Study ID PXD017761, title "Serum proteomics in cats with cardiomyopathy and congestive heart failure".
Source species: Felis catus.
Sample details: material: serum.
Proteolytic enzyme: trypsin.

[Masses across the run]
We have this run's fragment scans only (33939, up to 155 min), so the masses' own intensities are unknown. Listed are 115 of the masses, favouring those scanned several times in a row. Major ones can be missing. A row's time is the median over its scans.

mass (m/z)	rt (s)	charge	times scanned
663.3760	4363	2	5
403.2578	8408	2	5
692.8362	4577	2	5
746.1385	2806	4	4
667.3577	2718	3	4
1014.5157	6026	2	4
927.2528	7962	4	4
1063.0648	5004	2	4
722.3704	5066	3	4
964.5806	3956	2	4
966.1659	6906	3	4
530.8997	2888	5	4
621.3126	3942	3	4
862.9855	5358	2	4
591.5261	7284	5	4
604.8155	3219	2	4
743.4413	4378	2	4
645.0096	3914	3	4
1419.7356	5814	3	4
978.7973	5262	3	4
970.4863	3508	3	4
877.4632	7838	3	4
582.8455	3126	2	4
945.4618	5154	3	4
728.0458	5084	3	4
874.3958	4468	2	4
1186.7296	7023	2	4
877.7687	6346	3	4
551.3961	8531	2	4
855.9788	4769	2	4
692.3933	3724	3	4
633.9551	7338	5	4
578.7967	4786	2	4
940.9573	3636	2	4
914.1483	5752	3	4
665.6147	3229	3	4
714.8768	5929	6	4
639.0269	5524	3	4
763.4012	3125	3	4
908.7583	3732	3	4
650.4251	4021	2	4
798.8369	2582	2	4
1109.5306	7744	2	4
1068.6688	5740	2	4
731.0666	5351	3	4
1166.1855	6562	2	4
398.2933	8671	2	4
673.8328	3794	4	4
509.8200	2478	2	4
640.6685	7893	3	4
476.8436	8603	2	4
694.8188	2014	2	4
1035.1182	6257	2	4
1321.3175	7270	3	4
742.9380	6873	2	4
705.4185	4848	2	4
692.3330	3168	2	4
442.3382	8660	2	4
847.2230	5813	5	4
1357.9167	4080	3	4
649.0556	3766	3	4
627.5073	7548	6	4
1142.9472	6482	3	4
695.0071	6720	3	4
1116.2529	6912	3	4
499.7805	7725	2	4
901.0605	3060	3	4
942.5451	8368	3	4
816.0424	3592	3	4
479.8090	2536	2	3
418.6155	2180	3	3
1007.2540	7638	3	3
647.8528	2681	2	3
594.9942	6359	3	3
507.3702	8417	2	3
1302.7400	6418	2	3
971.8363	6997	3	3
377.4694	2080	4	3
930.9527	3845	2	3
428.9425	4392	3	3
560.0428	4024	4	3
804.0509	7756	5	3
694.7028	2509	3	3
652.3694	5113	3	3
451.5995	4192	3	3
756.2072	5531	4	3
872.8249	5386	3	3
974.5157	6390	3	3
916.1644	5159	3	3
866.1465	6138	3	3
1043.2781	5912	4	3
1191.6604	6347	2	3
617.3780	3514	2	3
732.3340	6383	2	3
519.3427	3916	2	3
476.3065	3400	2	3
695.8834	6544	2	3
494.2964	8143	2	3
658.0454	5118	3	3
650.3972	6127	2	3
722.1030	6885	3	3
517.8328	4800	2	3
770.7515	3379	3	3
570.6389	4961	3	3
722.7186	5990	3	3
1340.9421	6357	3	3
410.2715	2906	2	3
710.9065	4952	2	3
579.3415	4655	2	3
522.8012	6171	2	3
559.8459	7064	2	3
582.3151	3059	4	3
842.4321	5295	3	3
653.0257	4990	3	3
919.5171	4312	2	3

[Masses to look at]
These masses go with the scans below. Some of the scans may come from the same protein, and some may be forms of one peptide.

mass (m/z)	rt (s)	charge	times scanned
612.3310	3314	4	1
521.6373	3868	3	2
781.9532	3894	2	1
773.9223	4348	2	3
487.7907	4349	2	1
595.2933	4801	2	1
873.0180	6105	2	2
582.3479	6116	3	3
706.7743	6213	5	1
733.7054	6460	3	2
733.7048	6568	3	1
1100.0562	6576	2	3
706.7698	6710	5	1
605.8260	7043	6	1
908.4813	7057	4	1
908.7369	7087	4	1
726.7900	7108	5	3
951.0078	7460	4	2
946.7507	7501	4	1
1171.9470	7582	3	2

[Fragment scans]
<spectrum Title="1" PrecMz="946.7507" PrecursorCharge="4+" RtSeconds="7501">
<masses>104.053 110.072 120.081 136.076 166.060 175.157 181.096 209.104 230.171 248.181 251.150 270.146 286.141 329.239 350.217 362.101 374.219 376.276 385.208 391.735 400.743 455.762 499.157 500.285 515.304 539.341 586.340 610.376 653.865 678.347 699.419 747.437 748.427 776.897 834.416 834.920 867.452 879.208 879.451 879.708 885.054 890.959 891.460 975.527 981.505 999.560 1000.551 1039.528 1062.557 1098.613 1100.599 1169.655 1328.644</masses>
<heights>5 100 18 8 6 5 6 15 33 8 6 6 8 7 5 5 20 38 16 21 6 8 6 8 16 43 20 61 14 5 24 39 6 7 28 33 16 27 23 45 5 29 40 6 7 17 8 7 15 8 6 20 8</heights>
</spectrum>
Fragment matches:
m/z 104.05: immonium M
m/z 110.07: immonium H
m/z 136.08: immonium Y
m/z 230.17: whole tag
m/z 270.15: internal-PTA
m/z 329.24: b1
m/z 362.10: internal-MDD
m/z 499.16: internal-HMDD
m/z 515.30: b3
m/z 586.34: b4
m/z 653.87: b11²⁺
m/z 699.42: b5
m/z 776.90: b13²⁺
m/z 834.42: b14²⁺
m/z 834.92: b14²⁺ iso1
m/z 890.96: b15²⁺
m/z 891.46: b15²⁺ iso1
m/z 981.51: b17-NH3²⁺
m/z 999.56: b8
m/z 1169.66: b10
Candidate sequences:
- [+229.1629]-VADALTQAVAHMDDLPTAMSALSDLHAYK[+229.1629]LR isolated at M+1 (prob. 90%)
Protein: Hemoglobin subunit alpha (HBA, P07405) (or a close relative)

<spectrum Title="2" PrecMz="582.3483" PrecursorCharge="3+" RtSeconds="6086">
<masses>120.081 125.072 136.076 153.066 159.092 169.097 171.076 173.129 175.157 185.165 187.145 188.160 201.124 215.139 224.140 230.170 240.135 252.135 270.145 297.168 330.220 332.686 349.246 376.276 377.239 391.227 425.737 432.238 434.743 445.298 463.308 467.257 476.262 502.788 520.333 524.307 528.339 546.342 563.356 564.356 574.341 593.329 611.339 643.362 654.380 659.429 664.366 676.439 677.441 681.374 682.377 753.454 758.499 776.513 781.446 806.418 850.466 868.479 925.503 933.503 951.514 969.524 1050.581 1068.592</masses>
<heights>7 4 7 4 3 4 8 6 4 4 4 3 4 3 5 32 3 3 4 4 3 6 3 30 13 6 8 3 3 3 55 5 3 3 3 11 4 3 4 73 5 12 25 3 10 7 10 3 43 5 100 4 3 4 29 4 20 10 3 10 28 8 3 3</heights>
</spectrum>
Fragment matches:
m/z 120.08: immonium F
m/z 173.13: internal-TV-CO
m/z 187.15: internal-LT-CO
m/z 201.12: internal-TV
m/z 215.14: internal-LT
m/z 230.17: whole tag
m/z 330.22: y4-H2O²⁺
m/z 349.25: a1
m/z 376.28: y1
m/z 377.24: b1
m/z 445.30: y2-H2O
m/z 463.31: y2
m/z 524.31: b2
m/z 546.34: y3-H2O
m/z 564.36: y3
m/z 593.33: b3-H2O
m/z 611.34: b3
m/z 654.38: a4
m/z 659.43: y4-H2O
m/z 664.37: b4-H2O
m/z 677.44: y4
m/z 682.38: b4
m/z 753.45: a5
m/z 758.50: y5-H2O
m/z 776.51: y5
m/z 781.45: b5
m/z 850.47: b6-H2O
m/z 868.48: b6
m/z 951.51: b7-H2O
m/z 969.52: b7
m/z 1050.58: b8-H2O
m/z 1068.59: b8
Candidate sequences:
- [+229.1629]-FFSAVSTVLTSK[+229.1629] (prob. 99%)
Protein: Hemoglobin subunit alpha (HBA, P07405) (or a close relative)

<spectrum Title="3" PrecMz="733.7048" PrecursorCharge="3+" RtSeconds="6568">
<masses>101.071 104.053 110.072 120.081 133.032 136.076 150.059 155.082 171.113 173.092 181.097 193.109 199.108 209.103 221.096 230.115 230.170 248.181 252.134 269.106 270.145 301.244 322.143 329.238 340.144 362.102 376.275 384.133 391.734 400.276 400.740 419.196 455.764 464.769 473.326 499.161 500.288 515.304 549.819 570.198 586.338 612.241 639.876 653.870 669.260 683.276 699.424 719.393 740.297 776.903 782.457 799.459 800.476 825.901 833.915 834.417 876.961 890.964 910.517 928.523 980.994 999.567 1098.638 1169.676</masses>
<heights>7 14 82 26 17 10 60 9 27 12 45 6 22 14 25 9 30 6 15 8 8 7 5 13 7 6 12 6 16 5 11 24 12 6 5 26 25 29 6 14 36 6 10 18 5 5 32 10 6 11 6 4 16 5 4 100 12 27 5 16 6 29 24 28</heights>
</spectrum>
Fragment matches:
m/z 101.07: immonium Q
m/z 104.05: immonium M
m/z 110.07: immonium H
m/z 150.06: y1
m/z 155.08: internal-TA-H2O
m/z 171.11: internal-AV
m/z 173.09: internal-TA
m/z 181.10: internal-PT-H2O
m/z 199.11: internal-PT
m/z 209.10: internal-AH
m/z 221.10: y2
m/z 230.12: internal-TQ
m/z 230.17: whole tag
m/z 252.13: internal-PTA-H2O
m/z 269.11: internal-HM
m/z 270.15: internal-PTA
m/z 301.24: a1
m/z 322.14: y3
m/z 329.24: b1
m/z 340.14: internal-AHM
m/z 362.10: internal-MDD
m/z 384.13: internal-HMD
m/z 400.28: b2
m/z 419.20: y4
m/z 499.16: internal-HMDD
m/z 515.30: b3
m/z 586.34: b4
m/z 653.87: b11²⁺
m/z 699.42: b5
m/z 719.39: b12²⁺
m/z 776.90: b13²⁺
m/z 782.46: b6-H2O
m/z 800.48: b6
m/z 825.90: b14-NH3²⁺
m/z 834.42: b14²⁺
m/z 890.96: b15²⁺
m/z 910.52: b7-H2O
m/z 928.52: b7
m/z 999.57: b8
m/z 1098.64: b9
m/z 1169.68: b10
Candidate sequences:
- [+229.1629]-VADALTQAVAHMDDLPTAM (prob. 99%)
Protein: Hemoglobin subunit alpha (HBA, P07405) (or a close relative)

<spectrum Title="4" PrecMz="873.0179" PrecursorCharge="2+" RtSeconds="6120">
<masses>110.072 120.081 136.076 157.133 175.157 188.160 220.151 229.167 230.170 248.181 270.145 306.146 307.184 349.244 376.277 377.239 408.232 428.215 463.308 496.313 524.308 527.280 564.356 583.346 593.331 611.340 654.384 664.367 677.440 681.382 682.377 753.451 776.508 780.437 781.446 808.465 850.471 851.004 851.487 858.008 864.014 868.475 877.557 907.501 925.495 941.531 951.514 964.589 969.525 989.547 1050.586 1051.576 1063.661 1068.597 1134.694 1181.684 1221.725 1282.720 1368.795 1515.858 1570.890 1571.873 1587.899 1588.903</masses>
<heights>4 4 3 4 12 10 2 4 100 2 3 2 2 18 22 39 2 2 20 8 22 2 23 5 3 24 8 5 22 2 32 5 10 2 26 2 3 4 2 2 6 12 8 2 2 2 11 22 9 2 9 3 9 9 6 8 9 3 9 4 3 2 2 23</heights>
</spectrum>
Same neutral mass as scan 2, at another charge. Recurring here: scan 2's b6, b7, b8, y1, y2, y3, y4 and y5.
Fragment matches:
m/z 120.08: immonium F
m/z 230.17: whole tag
m/z 306.15: internal-FSA
m/z 349.24: a1
m/z 376.28: y1
m/z 377.24: b1
m/z 463.31: y2
m/z 496.31: a2
m/z 524.31: b2
m/z 564.36: y3
m/z 583.35: a3
m/z 593.33: b3-H2O
m/z 611.34: b3
m/z 654.38: a4
m/z 664.37: b4-H2O
m/z 677.44: y4
m/z 682.38: b4
m/z 753.45: a5
m/z 776.51: y5
m/z 781.45: b5
m/z 850.47: b6-H2O
m/z 864.01: prec-H2O²⁺
m/z 868.48: b6
m/z 877.56: y6
m/z 941.53: a7
m/z 951.51: b7-H2O
m/z 964.59: y7
m/z 969.53: b7
m/z 1050.59: b8-H2O
m/z 1063.66: y8
m/z 1068.60: b8
m/z 1134.69: y9
m/z 1181.68: b9
m/z 1221.73: y10
m/z 1282.72: b10
m/z 1368.80: y11
Candidate sequences:
- [+229.1629]-FFSAVSTVLTSK[+229.1629] (prob. 99%)
Protein: Hemoglobin subunit alpha (HBA, P07405) (or a close relative)

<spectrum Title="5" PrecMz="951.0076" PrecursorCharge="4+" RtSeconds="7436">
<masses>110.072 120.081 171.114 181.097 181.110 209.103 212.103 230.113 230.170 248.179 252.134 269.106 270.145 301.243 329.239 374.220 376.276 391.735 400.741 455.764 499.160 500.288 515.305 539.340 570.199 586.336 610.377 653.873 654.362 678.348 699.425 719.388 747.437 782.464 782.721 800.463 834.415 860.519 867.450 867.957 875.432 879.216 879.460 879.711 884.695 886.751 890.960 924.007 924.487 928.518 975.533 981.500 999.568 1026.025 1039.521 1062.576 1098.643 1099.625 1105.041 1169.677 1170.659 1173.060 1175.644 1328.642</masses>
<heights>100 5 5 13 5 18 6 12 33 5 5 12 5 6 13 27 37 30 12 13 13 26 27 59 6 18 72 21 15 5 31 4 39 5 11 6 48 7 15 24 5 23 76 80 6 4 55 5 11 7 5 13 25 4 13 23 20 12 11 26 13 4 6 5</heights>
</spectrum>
Fragment matches:
m/z 110.07: immonium H
m/z 230.17: whole tag
m/z 252.13: internal-PTA-H2O
m/z 270.15: internal-PTA
m/z 301.24: a1
m/z 329.24: b1
m/z 499.16: internal-HMDD
m/z 515.31: b3
m/z 586.34: b4
m/z 653.87: b11²⁺
m/z 699.43: b5
m/z 719.39: b12²⁺
m/z 782.46: b6-H2O
m/z 800.46: b6
m/z 834.42: b14²⁺
m/z 890.96: b15²⁺
m/z 928.52: b7
m/z 981.50: b17-NH3²⁺
m/z 999.57: b8
m/z 1098.64: b9
m/z 1169.68: b10
Candidate sequences:
- [+229.1629]-VADALTQAVAHMDDLPTAM[+15.9949]SALSDLHAYK[+229.1629]LR isolated at M+2 (prob. 75%)
- [+229.1629]-VADALTQAVAHMDDLPTAMSALSDLH[+15.9949]AYK[+229.1629]LR isolated at M+2 (prob. 5%)
- [+229.1629]-VADALTQAVAHMDDLP[+15.9949]TAMSALSDLHAYK[+229.1629]LR isolated at M+2 (prob. 5%)
These differ only in where the modification sits.
Protein: Hemoglobin subunit alpha (HBA, P07405) (or a close relative)

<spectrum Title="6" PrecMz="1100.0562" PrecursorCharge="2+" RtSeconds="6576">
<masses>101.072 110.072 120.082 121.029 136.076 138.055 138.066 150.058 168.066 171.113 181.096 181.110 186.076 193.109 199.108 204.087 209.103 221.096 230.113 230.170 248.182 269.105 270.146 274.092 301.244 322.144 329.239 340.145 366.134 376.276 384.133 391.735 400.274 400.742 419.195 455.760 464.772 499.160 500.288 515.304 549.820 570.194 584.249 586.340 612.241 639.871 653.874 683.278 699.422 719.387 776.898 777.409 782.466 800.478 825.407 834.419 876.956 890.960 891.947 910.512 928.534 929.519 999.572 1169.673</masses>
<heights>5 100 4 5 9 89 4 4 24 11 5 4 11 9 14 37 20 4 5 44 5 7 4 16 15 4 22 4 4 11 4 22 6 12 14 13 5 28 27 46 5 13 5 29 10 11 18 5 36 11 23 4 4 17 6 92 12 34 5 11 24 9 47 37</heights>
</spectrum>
Same neutral mass as scan 3, at another charge and at about the same time. Shared peaks include that scan's b12²⁺, b13²⁺, b14²⁺, b15²⁺, y1, y2, y3 and y4.
Fragment matches:
m/z 101.07: immonium Q
m/z 110.07: immonium H
m/z 150.06: y1
m/z 171.11: internal-AV
m/z 181.10: internal-PT-H2O
m/z 181.11: internal-AH-CO
m/z 199.11: internal-PT
m/z 209.10: internal-AH
m/z 221.10: y2
m/z 230.11: internal-TQ
m/z 230.17: whole tag
m/z 269.11: internal-HM
m/z 270.15: internal-PTA
m/z 301.24: a1
m/z 322.14: y3
m/z 329.24: b1
m/z 340.15: internal-AHM
m/z 384.13: internal-HMD
m/z 400.27: b2
m/z 419.20: y4
m/z 499.16: internal-HMDD
m/z 515.30: b3
m/z 586.34: b4
m/z 653.87: b11²⁺
m/z 699.42: b5
m/z 719.39: b12²⁺
m/z 776.90: b13²⁺
m/z 782.47: b6-H2O
m/z 800.48: b6
m/z 825.41: b14-H2O²⁺
m/z 834.42: b14²⁺
m/z 890.96: b15²⁺
m/z 910.51: b7-H2O
m/z 928.53: b7
m/z 999.57: b8
m/z 1169.67: b10
Candidate sequences:
- [+229.1629]-VADALTQAVAHMDDLPTAM (prob. 99%)
Protein: Hemoglobin subunit alpha (HBA, P07405) (or a close relative)

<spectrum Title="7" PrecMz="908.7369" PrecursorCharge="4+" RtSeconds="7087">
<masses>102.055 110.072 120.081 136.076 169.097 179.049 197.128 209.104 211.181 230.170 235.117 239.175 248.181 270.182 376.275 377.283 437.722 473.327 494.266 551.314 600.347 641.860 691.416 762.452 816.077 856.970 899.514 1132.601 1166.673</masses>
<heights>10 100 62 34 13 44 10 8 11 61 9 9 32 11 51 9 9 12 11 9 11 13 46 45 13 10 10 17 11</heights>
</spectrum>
Fragment matches:
m/z 102.06: immonium E
m/z 110.07: immonium H
m/z 120.08: immonium F
m/z 169.10: internal-PA
m/z 209.10: internal-HA
m/z 230.17: whole tag
m/z 235.12: internal-HP
m/z 376.28: y1
m/z 437.72: b5²⁺
m/z 494.27: b6²⁺
m/z 600.35: b8²⁺
m/z 641.86: b9-H2O²⁺
m/z 691.42: y4
m/z 762.45: y5
m/z 899.51: y6
m/z 1166.67: y9
Candidate sequences:
- [+229.1629]-FLSHC[+57.0215]LLVTLAC[+57.0215]HHPAEFTPAVHASLDK[+229.1629] isolated at M+2 (prob. 90%)
Protein: Hemoglobin subunit alpha (HBA, P07405) (or a close relative)

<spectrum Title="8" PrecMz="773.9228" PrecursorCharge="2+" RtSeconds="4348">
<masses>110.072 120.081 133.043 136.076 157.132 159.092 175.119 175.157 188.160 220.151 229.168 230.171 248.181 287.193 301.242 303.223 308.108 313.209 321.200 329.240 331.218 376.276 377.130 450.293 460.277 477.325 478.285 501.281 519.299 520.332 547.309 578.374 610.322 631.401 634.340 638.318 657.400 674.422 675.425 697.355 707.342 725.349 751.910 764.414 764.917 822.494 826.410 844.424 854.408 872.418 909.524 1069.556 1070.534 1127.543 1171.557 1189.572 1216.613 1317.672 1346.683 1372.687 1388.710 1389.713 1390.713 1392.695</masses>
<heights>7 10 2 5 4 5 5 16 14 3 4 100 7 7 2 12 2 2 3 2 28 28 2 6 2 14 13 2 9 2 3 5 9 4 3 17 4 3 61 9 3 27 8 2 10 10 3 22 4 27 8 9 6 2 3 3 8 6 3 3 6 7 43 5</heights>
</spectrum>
Fragment matches:
m/z 120.08: immonium F
m/z 133.04: immonium C(cam)
m/z 230.17: whole tag
m/z 303.22: a1
m/z 308.11: internal-FC[+57.0215]
m/z 331.22: b1
m/z 376.28: y1
m/z 450.29: a2
m/z 460.28: b2-H2O
m/z 477.33: y2
m/z 478.29: b2
m/z 578.37: y3
m/z 610.32: a3
m/z 638.32: b3
m/z 675.43: y4
m/z 697.36: a4
m/z 707.34: b4-H2O
m/z 725.35: b4
m/z 764.92: prec-H2O²⁺
m/z 822.49: y5
m/z 844.42: a5
m/z 854.41: b5-H2O
m/z 872.42: b5
m/z 909.52: y6
m/z 1069.56: y7
m/z 1171.56: b8
Candidate sequences:
- [+229.1629]-TFC[+57.0215]SFPTTK[+229.1629] (prob. 99%)
Protein: Hemoglobin subunit alpha (HBA, P07405) (or a close relative)

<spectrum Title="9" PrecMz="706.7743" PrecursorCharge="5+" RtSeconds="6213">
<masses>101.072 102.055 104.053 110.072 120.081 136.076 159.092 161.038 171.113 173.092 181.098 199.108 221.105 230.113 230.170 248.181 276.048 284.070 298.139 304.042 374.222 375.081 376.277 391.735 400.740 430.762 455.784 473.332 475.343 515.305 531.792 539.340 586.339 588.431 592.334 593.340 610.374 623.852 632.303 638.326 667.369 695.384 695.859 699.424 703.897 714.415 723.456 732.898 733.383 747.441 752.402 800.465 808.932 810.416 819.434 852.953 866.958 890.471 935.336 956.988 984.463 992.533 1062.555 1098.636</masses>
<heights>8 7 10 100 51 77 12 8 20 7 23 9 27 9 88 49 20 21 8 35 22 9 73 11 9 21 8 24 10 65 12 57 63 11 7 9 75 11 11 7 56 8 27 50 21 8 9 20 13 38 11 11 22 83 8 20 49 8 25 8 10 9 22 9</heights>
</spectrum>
Compared with scan 6, the neutral mass is about 1330.74 Da heavier. The peaks in common include scan 6's b3, b4, b5 and b6.
Fragment matches:
m/z 101.07: immonium Q
m/z 104.05: immonium M
m/z 110.07: immonium H
m/z 136.08: immonium Y
m/z 171.11: internal-AV
m/z 173.09: internal-TA
m/z 181.10: internal-PT-H2O
m/z 199.11: internal-PT
m/z 230.11: internal-TQ
m/z 230.17: whole tag
m/z 374.22: y4²⁺
m/z 376.28: y1
m/z 430.76: y5²⁺
m/z 515.31: b3
m/z 531.79: y7²⁺
m/z 539.34: y2
m/z 586.34: b4
m/z 593.34: y3-NH3
m/z 610.37: y3
m/z 623.85: y9²⁺
m/z 667.37: y10²⁺
m/z 699.42: b5
m/z 732.90: y11²⁺
m/z 747.44: y4
m/z 800.47: b6
m/z 810.42: y13-NH3²⁺
m/z 1098.64: b9
Candidate sequences:
- [+229.1629]-VADALTQAVAHM[+15.9949]DDLPTAMSALSDLHAYK[+229.1629] (prob. 65%)
- [+229.1629]-VADALTQAVAHMDDLPTAM[+15.9949]SALSDLHAYK[+229.1629] (prob. 10%)
- [+229.1629]-VADALTQAVAH[+15.9949]MDDLPTAMSALSDLHAYK[+229.1629] (prob. 5%)
- [+229.1629]-VADALTQAVAHMDDLP[+15.9949]TAMSALSDLHAYK[+229.1629] (prob. 5%)
These differ only in where the modification sits.
Protein: Hemoglobin subunit alpha (HBA, P07405) (or a close relative)

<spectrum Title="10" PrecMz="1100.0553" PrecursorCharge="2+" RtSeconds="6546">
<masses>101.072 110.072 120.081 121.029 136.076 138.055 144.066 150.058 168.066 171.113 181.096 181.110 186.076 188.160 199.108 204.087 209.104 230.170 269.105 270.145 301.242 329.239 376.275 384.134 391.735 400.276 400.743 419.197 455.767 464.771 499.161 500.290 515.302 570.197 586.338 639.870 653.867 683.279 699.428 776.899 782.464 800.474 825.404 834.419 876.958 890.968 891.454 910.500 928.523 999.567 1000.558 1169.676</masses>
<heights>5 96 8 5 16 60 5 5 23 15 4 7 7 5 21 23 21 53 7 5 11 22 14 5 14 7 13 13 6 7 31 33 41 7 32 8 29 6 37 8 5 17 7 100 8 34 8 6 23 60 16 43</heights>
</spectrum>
The same precursor as scan 6. Shared peaks include that scan's b8, b10, b11²⁺, b13²⁺, b14²⁺, b15²⁺, y1 and y4.
Fragment matches:
m/z 101.07: immonium Q
m/z 110.07: immonium H
m/z 150.06: y1
m/z 171.11: internal-AV
m/z 181.10: internal-PT-H2O
m/z 181.11: internal-AH-CO
m/z 199.11: internal-PT
m/z 209.10: internal-AH
m/z 230.17: whole tag
m/z 269.11: internal-HM
m/z 270.15: internal-PTA
m/z 301.24: a1
m/z 329.24: b1
m/z 384.13: internal-HMD
m/z 400.28: b2
m/z 419.20: y4
m/z 499.16: internal-HMDD
m/z 515.30: b3
m/z 586.34: b4
m/z 653.87: b11²⁺
m/z 699.43: b5
m/z 776.90: b13²⁺
m/z 782.46: b6-H2O
m/z 800.47: b6
m/z 825.40: b14-H2O²⁺
m/z 834.42: b14²⁺
m/z 890.97: b15²⁺
m/z 928.52: b7
m/z 999.57: b8
m/z 1169.68: b10
Candidate sequences:
- [+229.1629]-VADALTQAVAHMDDLPTAM (prob. 99%)
Protein: Hemoglobin subunit alpha (HBA, P07405) (or a close relative)

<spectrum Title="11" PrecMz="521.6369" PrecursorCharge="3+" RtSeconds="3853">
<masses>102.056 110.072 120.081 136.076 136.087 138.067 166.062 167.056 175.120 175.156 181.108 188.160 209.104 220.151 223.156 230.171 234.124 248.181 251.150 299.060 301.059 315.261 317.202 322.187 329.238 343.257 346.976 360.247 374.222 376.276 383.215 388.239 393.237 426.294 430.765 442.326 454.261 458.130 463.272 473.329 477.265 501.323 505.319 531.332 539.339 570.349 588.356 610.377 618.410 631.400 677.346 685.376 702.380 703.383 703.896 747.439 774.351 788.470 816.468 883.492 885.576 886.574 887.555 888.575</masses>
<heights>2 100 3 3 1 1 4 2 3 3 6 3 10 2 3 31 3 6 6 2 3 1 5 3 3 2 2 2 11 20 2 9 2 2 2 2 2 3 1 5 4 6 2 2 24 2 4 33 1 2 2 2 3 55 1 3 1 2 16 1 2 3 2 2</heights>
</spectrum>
Fragment matches:
m/z 110.07: immonium H
m/z 136.08: immonium Y
m/z 181.11: internal-HA-CO
m/z 209.10: internal-HA
m/z 223.16: internal-LH-CO
m/z 230.17: whole tag
m/z 251.15: internal-LH
m/z 317.20: b1
m/z 322.19: internal-LHA
m/z 360.25: a2
m/z 374.22: y4²⁺
m/z 376.28: y1
m/z 388.24: b2
m/z 430.77: y5²⁺
m/z 473.33: a3
m/z 477.27: b7²⁺
m/z 501.32: b3
m/z 539.34: y2
m/z 570.35: b4-H2O
m/z 588.36: b4
m/z 610.38: y3
m/z 685.38: b5-H2O
m/z 703.38: b5
m/z 747.44: y4
m/z 788.47: a6
m/z 816.47: b6
Candidate sequences:
- [+229.1629]-SALSDLHAYK[+229.1629] (prob. 99%)
Protein: Hemoglobin subunit alpha (HBA, P07405) (or a close relative)

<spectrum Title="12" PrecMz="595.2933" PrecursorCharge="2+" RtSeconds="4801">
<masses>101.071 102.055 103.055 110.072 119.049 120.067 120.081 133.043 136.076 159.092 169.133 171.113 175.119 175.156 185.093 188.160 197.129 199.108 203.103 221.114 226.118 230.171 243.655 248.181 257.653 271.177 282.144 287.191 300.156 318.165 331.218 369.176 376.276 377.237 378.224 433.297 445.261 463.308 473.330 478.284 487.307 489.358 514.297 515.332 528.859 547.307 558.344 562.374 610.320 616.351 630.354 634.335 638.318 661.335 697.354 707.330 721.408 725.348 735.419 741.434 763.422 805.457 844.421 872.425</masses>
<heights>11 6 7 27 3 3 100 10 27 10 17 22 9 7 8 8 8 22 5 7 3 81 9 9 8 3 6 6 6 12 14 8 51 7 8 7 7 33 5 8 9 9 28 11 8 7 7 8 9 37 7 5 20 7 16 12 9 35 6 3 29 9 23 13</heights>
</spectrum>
Relative to scan 8, the neutral mass is about 357.26 Da lighter. Shared peaks include that scan's b1, b2, b3, b4 and b5. Moved by the same mass: that scan's y2 to 120.07 (y1 here), y3 to 221.11 (y2 here), y4 to 318.17 (y3 here).
Fragment matches:
m/z 102.06: y1-H2O
m/z 120.07: y1
m/z 120.08: immonium F
m/z 133.04: immonium C(cam)
m/z 203.10: y2-H2O
m/z 221.11: y2
m/z 230.17: whole tag
m/z 300.16: y3-H2O
m/z 318.17: y3
m/z 331.22: b1
m/z 478.28: b2
m/z 610.32: a3
m/z 638.32: b3
m/z 697.35: a4
m/z 707.33: b4-H2O
m/z 725.35: b4
m/z 844.42: a5
m/z 872.43: b5
Candidate sequences:
- [+229.1629]-TFC[+57.0215]SFPTT (prob. 99%)
Protein: Hemoglobin subunit alpha (HBA, P07405) (or a close relative)

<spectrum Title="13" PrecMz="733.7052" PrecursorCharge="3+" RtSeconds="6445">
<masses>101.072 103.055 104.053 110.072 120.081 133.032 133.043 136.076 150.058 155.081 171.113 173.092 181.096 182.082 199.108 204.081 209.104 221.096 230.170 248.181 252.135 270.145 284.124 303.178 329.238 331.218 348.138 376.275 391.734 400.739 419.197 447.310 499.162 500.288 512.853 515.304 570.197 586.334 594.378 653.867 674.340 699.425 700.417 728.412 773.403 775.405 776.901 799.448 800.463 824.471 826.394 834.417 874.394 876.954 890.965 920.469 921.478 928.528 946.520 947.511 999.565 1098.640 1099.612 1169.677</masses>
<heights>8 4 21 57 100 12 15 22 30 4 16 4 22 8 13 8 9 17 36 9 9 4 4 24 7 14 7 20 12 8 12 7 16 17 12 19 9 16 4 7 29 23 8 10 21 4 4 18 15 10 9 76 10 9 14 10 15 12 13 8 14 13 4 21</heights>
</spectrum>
The same precursor as scan 3, but 2 min earlier. Recurring here: that scan's b10, b11²⁺, b13²⁺, b14²⁺, b15²⁺, y1, y2 and y4.
Fragment matches:
m/z 101.07: immonium Q
m/z 104.05: immonium M
m/z 110.07: immonium H
m/z 150.06: y1
m/z 221.10: y2
m/z 230.17: whole tag
m/z 252.14: internal-PTA-H2O
m/z 270.15: internal-PTA
m/z 329.24: b1
m/z 419.20: y4
m/z 499.16: internal-HMDD
m/z 515.30: b3
m/z 586.33: b4
m/z 653.87: b11²⁺
m/z 699.43: b5
m/z 776.90: b13²⁺
m/z 800.46: b6
m/z 834.42: b14²⁺
m/z 890.97: b15²⁺
m/z 928.53: b7
m/z 999.57: b8
m/z 1098.64: b9
m/z 1169.68: b10
Candidate sequences:
- [+229.1629]-VADALTQAVAHMDDLPTAM (prob. 99%)
Protein: Hemoglobin subunit alpha (HBA, P07405) (or a close relative)

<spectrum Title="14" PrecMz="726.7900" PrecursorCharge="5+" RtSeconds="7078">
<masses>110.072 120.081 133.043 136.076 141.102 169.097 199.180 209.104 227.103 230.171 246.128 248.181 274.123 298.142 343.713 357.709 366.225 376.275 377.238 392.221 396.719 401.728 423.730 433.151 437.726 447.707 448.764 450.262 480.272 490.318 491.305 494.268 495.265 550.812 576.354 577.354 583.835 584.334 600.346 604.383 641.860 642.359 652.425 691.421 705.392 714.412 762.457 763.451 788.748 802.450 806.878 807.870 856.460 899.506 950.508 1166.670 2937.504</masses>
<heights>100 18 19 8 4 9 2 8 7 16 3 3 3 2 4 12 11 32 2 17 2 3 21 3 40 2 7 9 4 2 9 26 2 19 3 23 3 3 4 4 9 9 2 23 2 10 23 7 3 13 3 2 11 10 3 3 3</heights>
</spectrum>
Fragment matches:
m/z 110.07: immonium H
m/z 120.08: immonium F
m/z 133.04: immonium C(cam)
m/z 141.10: internal-PA-CO
m/z 169.10: internal-PA
m/z 209.10: internal-HA
m/z 230.17: whole tag
m/z 246.13: internal-C[+57.0215]L-CO
m/z 274.12: internal-C[+57.0215]L
m/z 298.14: internal-PAE
m/z 357.71: b4²⁺
m/z 376.28: y1
m/z 377.24: b1
m/z 437.73: b5²⁺
m/z 450.26: y6²⁺
m/z 490.32: b2
m/z 491.31: y2
m/z 494.27: b6²⁺
m/z 550.81: b7²⁺
m/z 577.35: b3
m/z 583.84: y9²⁺
m/z 584.33: y9²⁺ iso1
m/z 600.35: b8²⁺
m/z 604.38: y3
m/z 641.86: b9-H2O²⁺
m/z 642.36: b9-H2O²⁺ iso1
m/z 691.42: y4
m/z 714.41: b4
m/z 762.46: y5
m/z 856.46: y14²⁺
m/z 899.51: y6
m/z 1166.67: y9
Candidate sequences:
- [+229.1629]-FLSHC[+57.0215]LLVTLAC[+57.0215]HHPAEFTPAVHASLDK[+229.1629] (prob. 99%)
Protein: Hemoglobin subunit alpha (HBA, P07405) (or a close relative)

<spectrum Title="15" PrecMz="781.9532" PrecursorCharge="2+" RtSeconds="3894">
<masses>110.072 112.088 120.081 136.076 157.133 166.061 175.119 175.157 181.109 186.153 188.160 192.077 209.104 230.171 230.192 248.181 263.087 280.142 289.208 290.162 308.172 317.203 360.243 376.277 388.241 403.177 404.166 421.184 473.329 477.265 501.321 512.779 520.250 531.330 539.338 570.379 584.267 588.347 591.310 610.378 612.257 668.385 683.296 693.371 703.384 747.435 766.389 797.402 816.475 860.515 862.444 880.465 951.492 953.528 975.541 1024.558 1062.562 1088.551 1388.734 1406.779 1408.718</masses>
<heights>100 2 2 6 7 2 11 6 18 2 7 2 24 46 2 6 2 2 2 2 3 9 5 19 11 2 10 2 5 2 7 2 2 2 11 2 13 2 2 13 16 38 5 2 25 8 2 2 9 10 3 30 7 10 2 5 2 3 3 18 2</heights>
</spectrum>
Same neutral mass as scan 11, at another charge. The peaks in common include that scan's b4, b5, b6, b7²⁺, y1, y2, y3 and y4.
Fragment matches:
m/z 110.07: immonium H
m/z 136.08: immonium Y
m/z 181.11: internal-HA-CO
m/z 209.10: internal-HA
m/z 230.17: whole tag
m/z 289.21: a1
m/z 317.20: b1
m/z 360.24: a2
m/z 376.28: y1
m/z 388.24: b2
m/z 473.33: a3
m/z 477.27: b7²⁺
m/z 501.32: b3
m/z 512.78: b8²⁺
m/z 539.34: y2
m/z 588.35: b4
m/z 610.38: y3
m/z 703.38: b5
m/z 747.44: y4
m/z 816.48: b6
m/z 860.52: y5
m/z 953.53: b7
m/z 975.54: y6
m/z 1024.56: b8
m/z 1062.56: y7
Candidate sequences:
- [+229.1629]-SALSDLHAYK[+229.1629] (prob. 99%)
Protein: Hemoglobin subunit alpha (HBA, P07405) (or a close relative)

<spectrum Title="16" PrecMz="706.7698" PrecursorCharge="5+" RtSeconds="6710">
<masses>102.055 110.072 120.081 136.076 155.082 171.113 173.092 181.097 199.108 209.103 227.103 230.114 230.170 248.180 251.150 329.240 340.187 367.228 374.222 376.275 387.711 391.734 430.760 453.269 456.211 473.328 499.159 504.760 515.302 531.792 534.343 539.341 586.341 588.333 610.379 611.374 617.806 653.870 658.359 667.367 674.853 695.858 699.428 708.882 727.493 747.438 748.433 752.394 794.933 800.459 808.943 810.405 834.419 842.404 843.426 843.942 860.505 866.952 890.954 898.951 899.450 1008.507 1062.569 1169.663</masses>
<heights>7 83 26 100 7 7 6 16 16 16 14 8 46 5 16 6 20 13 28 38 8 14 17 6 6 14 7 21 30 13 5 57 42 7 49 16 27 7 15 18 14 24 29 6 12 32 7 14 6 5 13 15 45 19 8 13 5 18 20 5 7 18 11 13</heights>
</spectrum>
Compared with scan 6, this peptide measures about 1330.71 Da heavier. The peaks in common include scan 6's b3, b4, b5, b6, b10, b11²⁺, b14²⁺ and b15²⁺.
Fragment matches:
m/z 110.07: immonium H
m/z 136.08: immonium Y
m/z 155.08: internal-TA-H2O
m/z 171.11: internal-AV
m/z 173.09: internal-TA
m/z 181.10: internal-PT-H2O
m/z 199.11: internal-PT
m/z 209.10: internal-AH
m/z 230.11: internal-TQ
m/z 230.17: whole tag
m/z 251.15: internal-LH
m/z 329.24: b1
m/z 374.22: y4²⁺
m/z 376.28: y1
m/z 430.76: y5²⁺
m/z 499.16: internal-HMDD
m/z 515.30: b3
m/z 531.79: y7²⁺
m/z 539.34: y2
m/z 586.34: b4
m/z 588.33: y8²⁺
m/z 610.38: y3
m/z 653.87: b11²⁺
m/z 658.36: y10-H2O²⁺
m/z 667.37: y10²⁺
m/z 699.43: b5
m/z 747.44: y4
m/z 800.46: b6
m/z 834.42: b14²⁺
m/z 860.51: y5
m/z 866.95: y14-NH3²⁺
m/z 890.95: b15²⁺
m/z 1062.57: y7
m/z 1169.66: b10
Candidate sequences:
- [+229.1629]-VADALTQAVAHMDDLPTAM[+15.9949]SALSDLHAYK[+229.1629] (prob. 80%)
- [+229.1629]-VADALTQAVAHM[+15.9949]DDLPTAMSALSDLHAYK[+229.1629] (prob. 15%)
These differ only in where the modification sits.
Protein: Hemoglobin subunit alpha (HBA, P07405) (or a close relative)

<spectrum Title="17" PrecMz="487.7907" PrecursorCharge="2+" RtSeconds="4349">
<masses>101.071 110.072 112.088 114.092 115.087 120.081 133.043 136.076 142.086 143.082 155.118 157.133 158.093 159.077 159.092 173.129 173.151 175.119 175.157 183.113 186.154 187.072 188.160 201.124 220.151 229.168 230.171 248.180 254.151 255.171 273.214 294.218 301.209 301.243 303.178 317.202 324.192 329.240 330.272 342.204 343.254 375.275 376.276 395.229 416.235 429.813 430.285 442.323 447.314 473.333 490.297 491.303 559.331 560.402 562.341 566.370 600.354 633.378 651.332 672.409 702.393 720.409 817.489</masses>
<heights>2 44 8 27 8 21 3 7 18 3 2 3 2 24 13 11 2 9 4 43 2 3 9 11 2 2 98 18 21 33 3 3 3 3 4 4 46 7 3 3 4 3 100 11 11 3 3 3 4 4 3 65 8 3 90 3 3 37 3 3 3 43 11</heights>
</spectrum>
Fragment matches:
m/z 114.09: a1
m/z 115.09: internal-AA-CO
m/z 142.09: b1
m/z 143.08: internal-AA
m/z 159.08: internal-SA
m/z 173.13: internal-LS-CO
m/z 183.11: internal-LS-H2O
m/z 187.07: internal-AD
m/z 201.12: internal-LS
m/z 230.17: whole tag
m/z 255.17: b2
m/z 324.19: b3-H2O
m/z 342.20: b3
m/z 376.28: y1
m/z 395.23: b4-H2O
m/z 491.30: y2
m/z 562.34: y3
m/z 633.38: y4
m/z 702.39: y5-H2O
m/z 720.41: y5
Candidate sequences:
- [+42.0106]-VLSAADK[+229.1629] (prob. 99%)
Protein: Hemoglobin subunit alpha (HBA, P07405) (or a close relative)

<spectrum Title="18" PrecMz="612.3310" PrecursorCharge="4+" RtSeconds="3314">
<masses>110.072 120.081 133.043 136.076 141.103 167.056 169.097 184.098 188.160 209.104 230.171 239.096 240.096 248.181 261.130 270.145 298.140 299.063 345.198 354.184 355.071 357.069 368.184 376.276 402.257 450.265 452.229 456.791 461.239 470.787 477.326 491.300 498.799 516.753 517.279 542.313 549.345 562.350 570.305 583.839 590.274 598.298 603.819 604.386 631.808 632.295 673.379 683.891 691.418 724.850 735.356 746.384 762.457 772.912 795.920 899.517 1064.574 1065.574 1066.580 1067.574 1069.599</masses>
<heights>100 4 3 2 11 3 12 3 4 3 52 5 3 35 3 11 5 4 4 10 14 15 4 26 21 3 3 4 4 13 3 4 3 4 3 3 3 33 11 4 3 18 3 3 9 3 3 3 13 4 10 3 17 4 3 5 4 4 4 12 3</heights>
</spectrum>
Compared with scan 14, the neutral mass is about 1183.62 Da lighter. Shared peaks include scan 14's y1, y2, y3, y4, y5, y6, y6²⁺ and y9²⁺.
Fragment matches:
m/z 110.07: immonium H
m/z 120.08: immonium F
m/z 133.04: immonium C(cam)
m/z 141.10: internal-PA-CO
m/z 169.10: internal-PA
m/z 209.10: internal-HA
m/z 230.17: whole tag
m/z 270.15: internal-TPA
m/z 298.14: internal-PAE
m/z 368.18: b4²⁺
m/z 376.28: y1
m/z 450.27: y6²⁺
m/z 452.23: b6²⁺
m/z 461.24: b2
m/z 491.30: y2
m/z 516.75: b7²⁺
m/z 570.31: a3
m/z 583.84: y9²⁺
m/z 590.27: b8²⁺
m/z 598.30: b3
m/z 604.39: y3
m/z 631.81: b9-H2O²⁺
m/z 691.42: y4
m/z 724.85: b11²⁺
m/z 735.36: b4
m/z 762.46: y5
m/z 899.52: y6
Candidate sequences:
- [+229.1629]-AC[+57.0215]HHPAEFTPAVHASLDK[+229.1629] (prob. 90%)
Protein: Hemoglobin subunit alpha (HBA, P07405) (or a close relative)

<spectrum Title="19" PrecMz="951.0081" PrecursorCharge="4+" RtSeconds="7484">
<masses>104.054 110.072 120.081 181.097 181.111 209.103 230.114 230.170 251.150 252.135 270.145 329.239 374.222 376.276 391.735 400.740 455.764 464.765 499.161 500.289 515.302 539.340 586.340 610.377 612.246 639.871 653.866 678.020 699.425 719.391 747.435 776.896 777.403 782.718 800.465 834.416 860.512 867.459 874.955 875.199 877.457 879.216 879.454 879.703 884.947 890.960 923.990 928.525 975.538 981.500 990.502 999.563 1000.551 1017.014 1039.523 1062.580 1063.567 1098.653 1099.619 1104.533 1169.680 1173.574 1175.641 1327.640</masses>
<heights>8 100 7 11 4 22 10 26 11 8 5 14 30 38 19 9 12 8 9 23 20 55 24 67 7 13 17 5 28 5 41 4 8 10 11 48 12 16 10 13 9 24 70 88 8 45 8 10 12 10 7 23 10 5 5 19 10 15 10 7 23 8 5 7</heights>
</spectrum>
Fragment matches:
m/z 104.05: immonium M
m/z 110.07: immonium H
m/z 230.17: whole tag
m/z 252.14: internal-PTA-H2O
m/z 270.15: internal-PTA
m/z 329.24: b1
m/z 499.16: internal-HMDD
m/z 515.30: b3
m/z 586.34: b4
m/z 653.87: b11²⁺
m/z 699.43: b5
m/z 719.39: b12²⁺
m/z 776.90: b13²⁺
m/z 777.40: b13²⁺ iso1
m/z 800.47: b6
m/z 834.42: b14²⁺
m/z 877.46: y21³⁺
m/z 890.96: b15²⁺
m/z 928.53: b7
m/z 981.50: b17-NH3²⁺
m/z 999.56: b8
m/z 1017.01: b18-NH3²⁺
m/z 1098.65: b9
m/z 1169.68: b10
Candidate sequences:
- [+229.1629]-VADALTQAVAHMDDLPTAM[+15.9949]SALSDLHAYK[+229.1629]LR isolated at M+2 (prob. 75%)
- [+229.1629]-VADALTQAVAHMDDLPTAMSALSDLH[+15.9949]AYK[+229.1629]LR isolated at M+2 (prob. 10%)
- [+229.1629]-VADALTQAVAHMDDLP[+15.9949]TAMSALSDLHAYK[+229.1629]LR isolated at M+2 (prob. 5%)
These differ only in where the modification sits.
Protein: Hemoglobin subunit alpha (HBA, P07405) (or a close relative)

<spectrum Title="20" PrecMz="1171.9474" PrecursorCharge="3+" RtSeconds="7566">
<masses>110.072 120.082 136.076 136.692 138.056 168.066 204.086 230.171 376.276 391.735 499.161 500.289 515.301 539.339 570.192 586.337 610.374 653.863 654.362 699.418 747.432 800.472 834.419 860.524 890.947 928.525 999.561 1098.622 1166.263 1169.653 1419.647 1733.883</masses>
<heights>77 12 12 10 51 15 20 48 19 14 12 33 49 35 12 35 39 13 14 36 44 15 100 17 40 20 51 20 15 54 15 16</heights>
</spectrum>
Compared with scan 6, the neutral mass is about 1314.72 Da heavier. Shared peaks include scan 6's b5, b6, b7, b8, b10, b11²⁺, b14²⁺ and b15²⁺. Moved by the same mass: scan 6's y4 to 1733.88 (y14 here).
Fragment matches:
m/z 110.07: immonium H
m/z 136.08: immonium Y
m/z 230.17: whole tag
m/z 376.28: y1
m/z 499.16: internal-HMDD
m/z 515.30: b3
m/z 539.34: y2
m/z 586.34: b4
m/z 610.37: y3
m/z 653.86: b11²⁺
m/z 654.36: b11²⁺ iso1
m/z 699.42: b5
m/z 747.43: y4
m/z 800.47: b6
m/z 834.42: b14²⁺
m/z 860.52: y5
m/z 890.95: b15²⁺
m/z 928.53: b7
m/z 999.56: b8
m/z 1098.62: b9
m/z 1166.26: prec-NH3³⁺
m/z 1169.65: b10
m/z 1733.88: y14
Candidate sequences:
- [+229.1629]-VADALTQAVAHMDDLPTAMSALSDLHAYK[+229.1629] (prob. 99%)
Protein: Hemoglobin subunit alpha (HBA, P07405) (or a close relative)

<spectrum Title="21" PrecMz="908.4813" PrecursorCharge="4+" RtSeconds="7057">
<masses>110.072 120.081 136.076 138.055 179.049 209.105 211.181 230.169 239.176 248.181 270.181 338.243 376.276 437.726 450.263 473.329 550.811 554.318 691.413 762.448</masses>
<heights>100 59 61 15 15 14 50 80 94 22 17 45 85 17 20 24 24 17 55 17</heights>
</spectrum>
Fragment matches:
m/z 110.07: immonium H
m/z 120.08: immonium F
m/z 209.11: internal-HA
m/z 230.17: whole tag
m/z 376.28: y1
m/z 437.73: b5²⁺
m/z 450.26: y6²⁺
m/z 550.81: b7²⁺
m/z 691.41: y4
m/z 762.45: y5
Candidate sequences:
- [+229.1629]-FLSHC[+57.0215]LLVTLAC[+57.0215]HHPAEFTPAVHASLDK[+229.1629] isolated at M+1 (prob. 60%)
Protein: Hemoglobin subunit alpha (HBA, P07405) (or a close relative), if the peptide is right

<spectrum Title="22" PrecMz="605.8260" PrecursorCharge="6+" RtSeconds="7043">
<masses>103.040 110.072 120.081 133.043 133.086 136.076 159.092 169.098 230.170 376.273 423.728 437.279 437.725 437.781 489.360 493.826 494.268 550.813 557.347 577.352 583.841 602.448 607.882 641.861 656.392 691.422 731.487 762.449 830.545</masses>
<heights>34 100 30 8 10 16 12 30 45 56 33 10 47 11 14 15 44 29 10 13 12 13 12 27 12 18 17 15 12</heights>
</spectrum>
The same neutral mass as scan 14, in a different charge state. Recurring here: scan 14's b3, b5²⁺, b6²⁺, b7²⁺, y1, y4, y5 and y9²⁺.
Fragment matches:
m/z 110.07: immonium H
m/z 120.08: immonium F
m/z 133.04: immonium C(cam)
m/z 169.10: internal-PA
m/z 230.17: whole tag
m/z 376.27: y1
m/z 437.73: b5²⁺
m/z 494.27: b6²⁺
m/z 550.81: b7²⁺
m/z 577.35: b3
m/z 583.84: y9²⁺
m/z 641.86: b9-H2O²⁺
m/z 691.42: y4
m/z 762.45: y5
Candidate sequences:
- [+229.1629]-FLSHC[+57.0215]LLVTLAC[+57.0215]HHPAEFTPAVHASLDK[+229.1629] (prob. 90%)
Protein: Hemoglobin subunit alpha (HBA, P07405) (or a close relative)

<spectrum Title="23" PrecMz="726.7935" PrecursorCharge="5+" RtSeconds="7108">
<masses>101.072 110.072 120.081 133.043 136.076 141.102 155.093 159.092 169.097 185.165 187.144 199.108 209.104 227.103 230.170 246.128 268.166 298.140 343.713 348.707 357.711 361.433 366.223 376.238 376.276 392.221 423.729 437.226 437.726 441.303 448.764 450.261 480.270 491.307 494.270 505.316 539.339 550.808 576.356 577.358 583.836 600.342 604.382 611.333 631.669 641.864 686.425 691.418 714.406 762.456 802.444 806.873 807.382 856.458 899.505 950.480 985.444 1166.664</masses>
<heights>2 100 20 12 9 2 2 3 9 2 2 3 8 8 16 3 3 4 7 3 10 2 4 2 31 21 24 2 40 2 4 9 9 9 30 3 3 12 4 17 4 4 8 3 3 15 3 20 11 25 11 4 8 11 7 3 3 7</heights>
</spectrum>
The same precursor as scan 14. The peaks in common include that scan's y3, y4, y5, y6, y6²⁺, y9, y9²⁺ and y14²⁺.
Fragment matches:
m/z 110.07: immonium H
m/z 120.08: immonium F
m/z 133.04: immonium C(cam)
m/z 141.10: internal-PA-CO
m/z 169.10: internal-PA
m/z 199.11: internal-TP
m/z 209.10: internal-HA
m/z 230.17: whole tag
m/z 268.17: internal-PAV
m/z 298.14: internal-PAE
m/z 348.71: b4-H2O²⁺
m/z 357.71: b4²⁺
m/z 376.28: y1
m/z 437.73: b5²⁺
m/z 450.26: y6²⁺
m/z 491.31: y2
m/z 494.27: b6²⁺
m/z 550.81: b7²⁺
m/z 577.36: b3
m/z 583.84: y9²⁺
m/z 600.34: b8²⁺
m/z 604.38: y3
m/z 641.86: b9-H2O²⁺
m/z 691.42: y4
m/z 714.41: b4
m/z 762.46: y5
m/z 856.46: y14²⁺
m/z 899.51: y6
m/z 1166.66: y9
Candidate sequences:
- [+229.1629]-FLSHC[+57.0215]LLVTLAC[+57.0215]HHPAEFTPAVHASLDK[+229.1629] (prob. 99%)
Protein: Hemoglobin subunit alpha (HBA, P07405) (or a close relative)

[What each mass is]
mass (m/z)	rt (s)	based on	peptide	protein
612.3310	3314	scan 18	[+229.1629]-AC[+57.0215]HHPAEFTPAVHASLDK[+229.1629]	HBA (or a close relative)
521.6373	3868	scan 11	[+229.1629]-SALSDLHAYK[+229.1629]	HBA (or a close relative)
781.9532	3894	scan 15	[+229.1629]-SALSDLHAYK[+229.1629]	HBA (or a close relative)
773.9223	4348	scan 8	[+229.1629]-TFC[+57.0215]SFPTTK[+229.1629]	HBA (or a close relative)
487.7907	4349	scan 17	[+42.0106]-VLSAADK[+229.1629]	HBA (or a close relative)
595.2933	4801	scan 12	[+229.1629]-TFC[+57.0215]SFPTT	HBA (or a close relative)
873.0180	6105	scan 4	[+229.1629]-FFSAVSTVLTSK[+229.1629]	HBA (or a close relative)
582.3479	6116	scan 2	[+229.1629]-FFSAVSTVLTSK[+229.1629]	HBA (or a close relative)
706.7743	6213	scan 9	[+229.1629]-VADALTQAVAHM[+15.9949]DDLPTAMSALSDLHAYK[+229.1629] (site uncertain)	HBA (or a close relative)
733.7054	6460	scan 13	[+229.1629]-VADALTQAVAHMDDLPTAM	HBA (or a close relative)
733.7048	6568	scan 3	[+229.1629]-VADALTQAVAHMDDLPTAM	HBA (or a close relative)
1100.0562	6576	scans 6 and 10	[+229.1629]-VADALTQAVAHMDDLPTAM	HBA (or a close relative)
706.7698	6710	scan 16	[+229.1629]-VADALTQAVAHMDDLPTAM[+15.9949]SALSDLHAYK[+229.1629] (site uncertain)	HBA (or a close relative)
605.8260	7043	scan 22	[+229.1629]-FLSHC[+57.0215]LLVTLAC[+57.0215]HHPAEFTPAVHASLDK[+229.1629]	HBA (or a close relative)
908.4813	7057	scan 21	[+229.1629]-FLSHC[+57.0215]LLVTLAC[+57.0215]HHPAEFTPAVHASLDK[+229.1629] isolated at M+1 (uncertain)	HBA (or a close relative), if the peptide is right
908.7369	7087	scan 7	[+229.1629]-FLSHC[+57.0215]LLVTLAC[+57.0215]HHPAEFTPAVHASLDK[+229.1629] isolated at M+2	HBA (or a close relative)
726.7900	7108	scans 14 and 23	[+229.1629]-FLSHC[+57.0215]LLVTLAC[+57.0215]HHPAEFTPAVHASLDK[+229.1629]	HBA (or a close relative)
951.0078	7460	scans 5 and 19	[+229.1629]-VADALTQAVAHMDDLPTAM[+15.9949]SALSDLHAYK[+229.1629]LR isolated at M+2 (site uncertain)	HBA (or a close relative)
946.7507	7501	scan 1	[+229.1629]-VADALTQAVAHMDDLPTAMSALSDLHAYK[+229.1629]LR isolated at M+1	HBA (or a close relative)
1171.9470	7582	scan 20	[+229.1629]-VADALTQAVAHMDDLPTAMSALSDLHAYK[+229.1629]	HBA (or a close relative)

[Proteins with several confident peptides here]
- Scans 1, 2, 3, 4, 5, 6, 7, 8, 9, 10, 11, 12, 13, 14, 15, 16, 17, 18, 19, 20, 22 and 23: 10 peptides of Hemoglobin subunit alpha (HBA, P07405). These scans cover residues 1-7, 32-40, 62-92 and 100-139 of its 141 residues. Scan 21 may belong here too.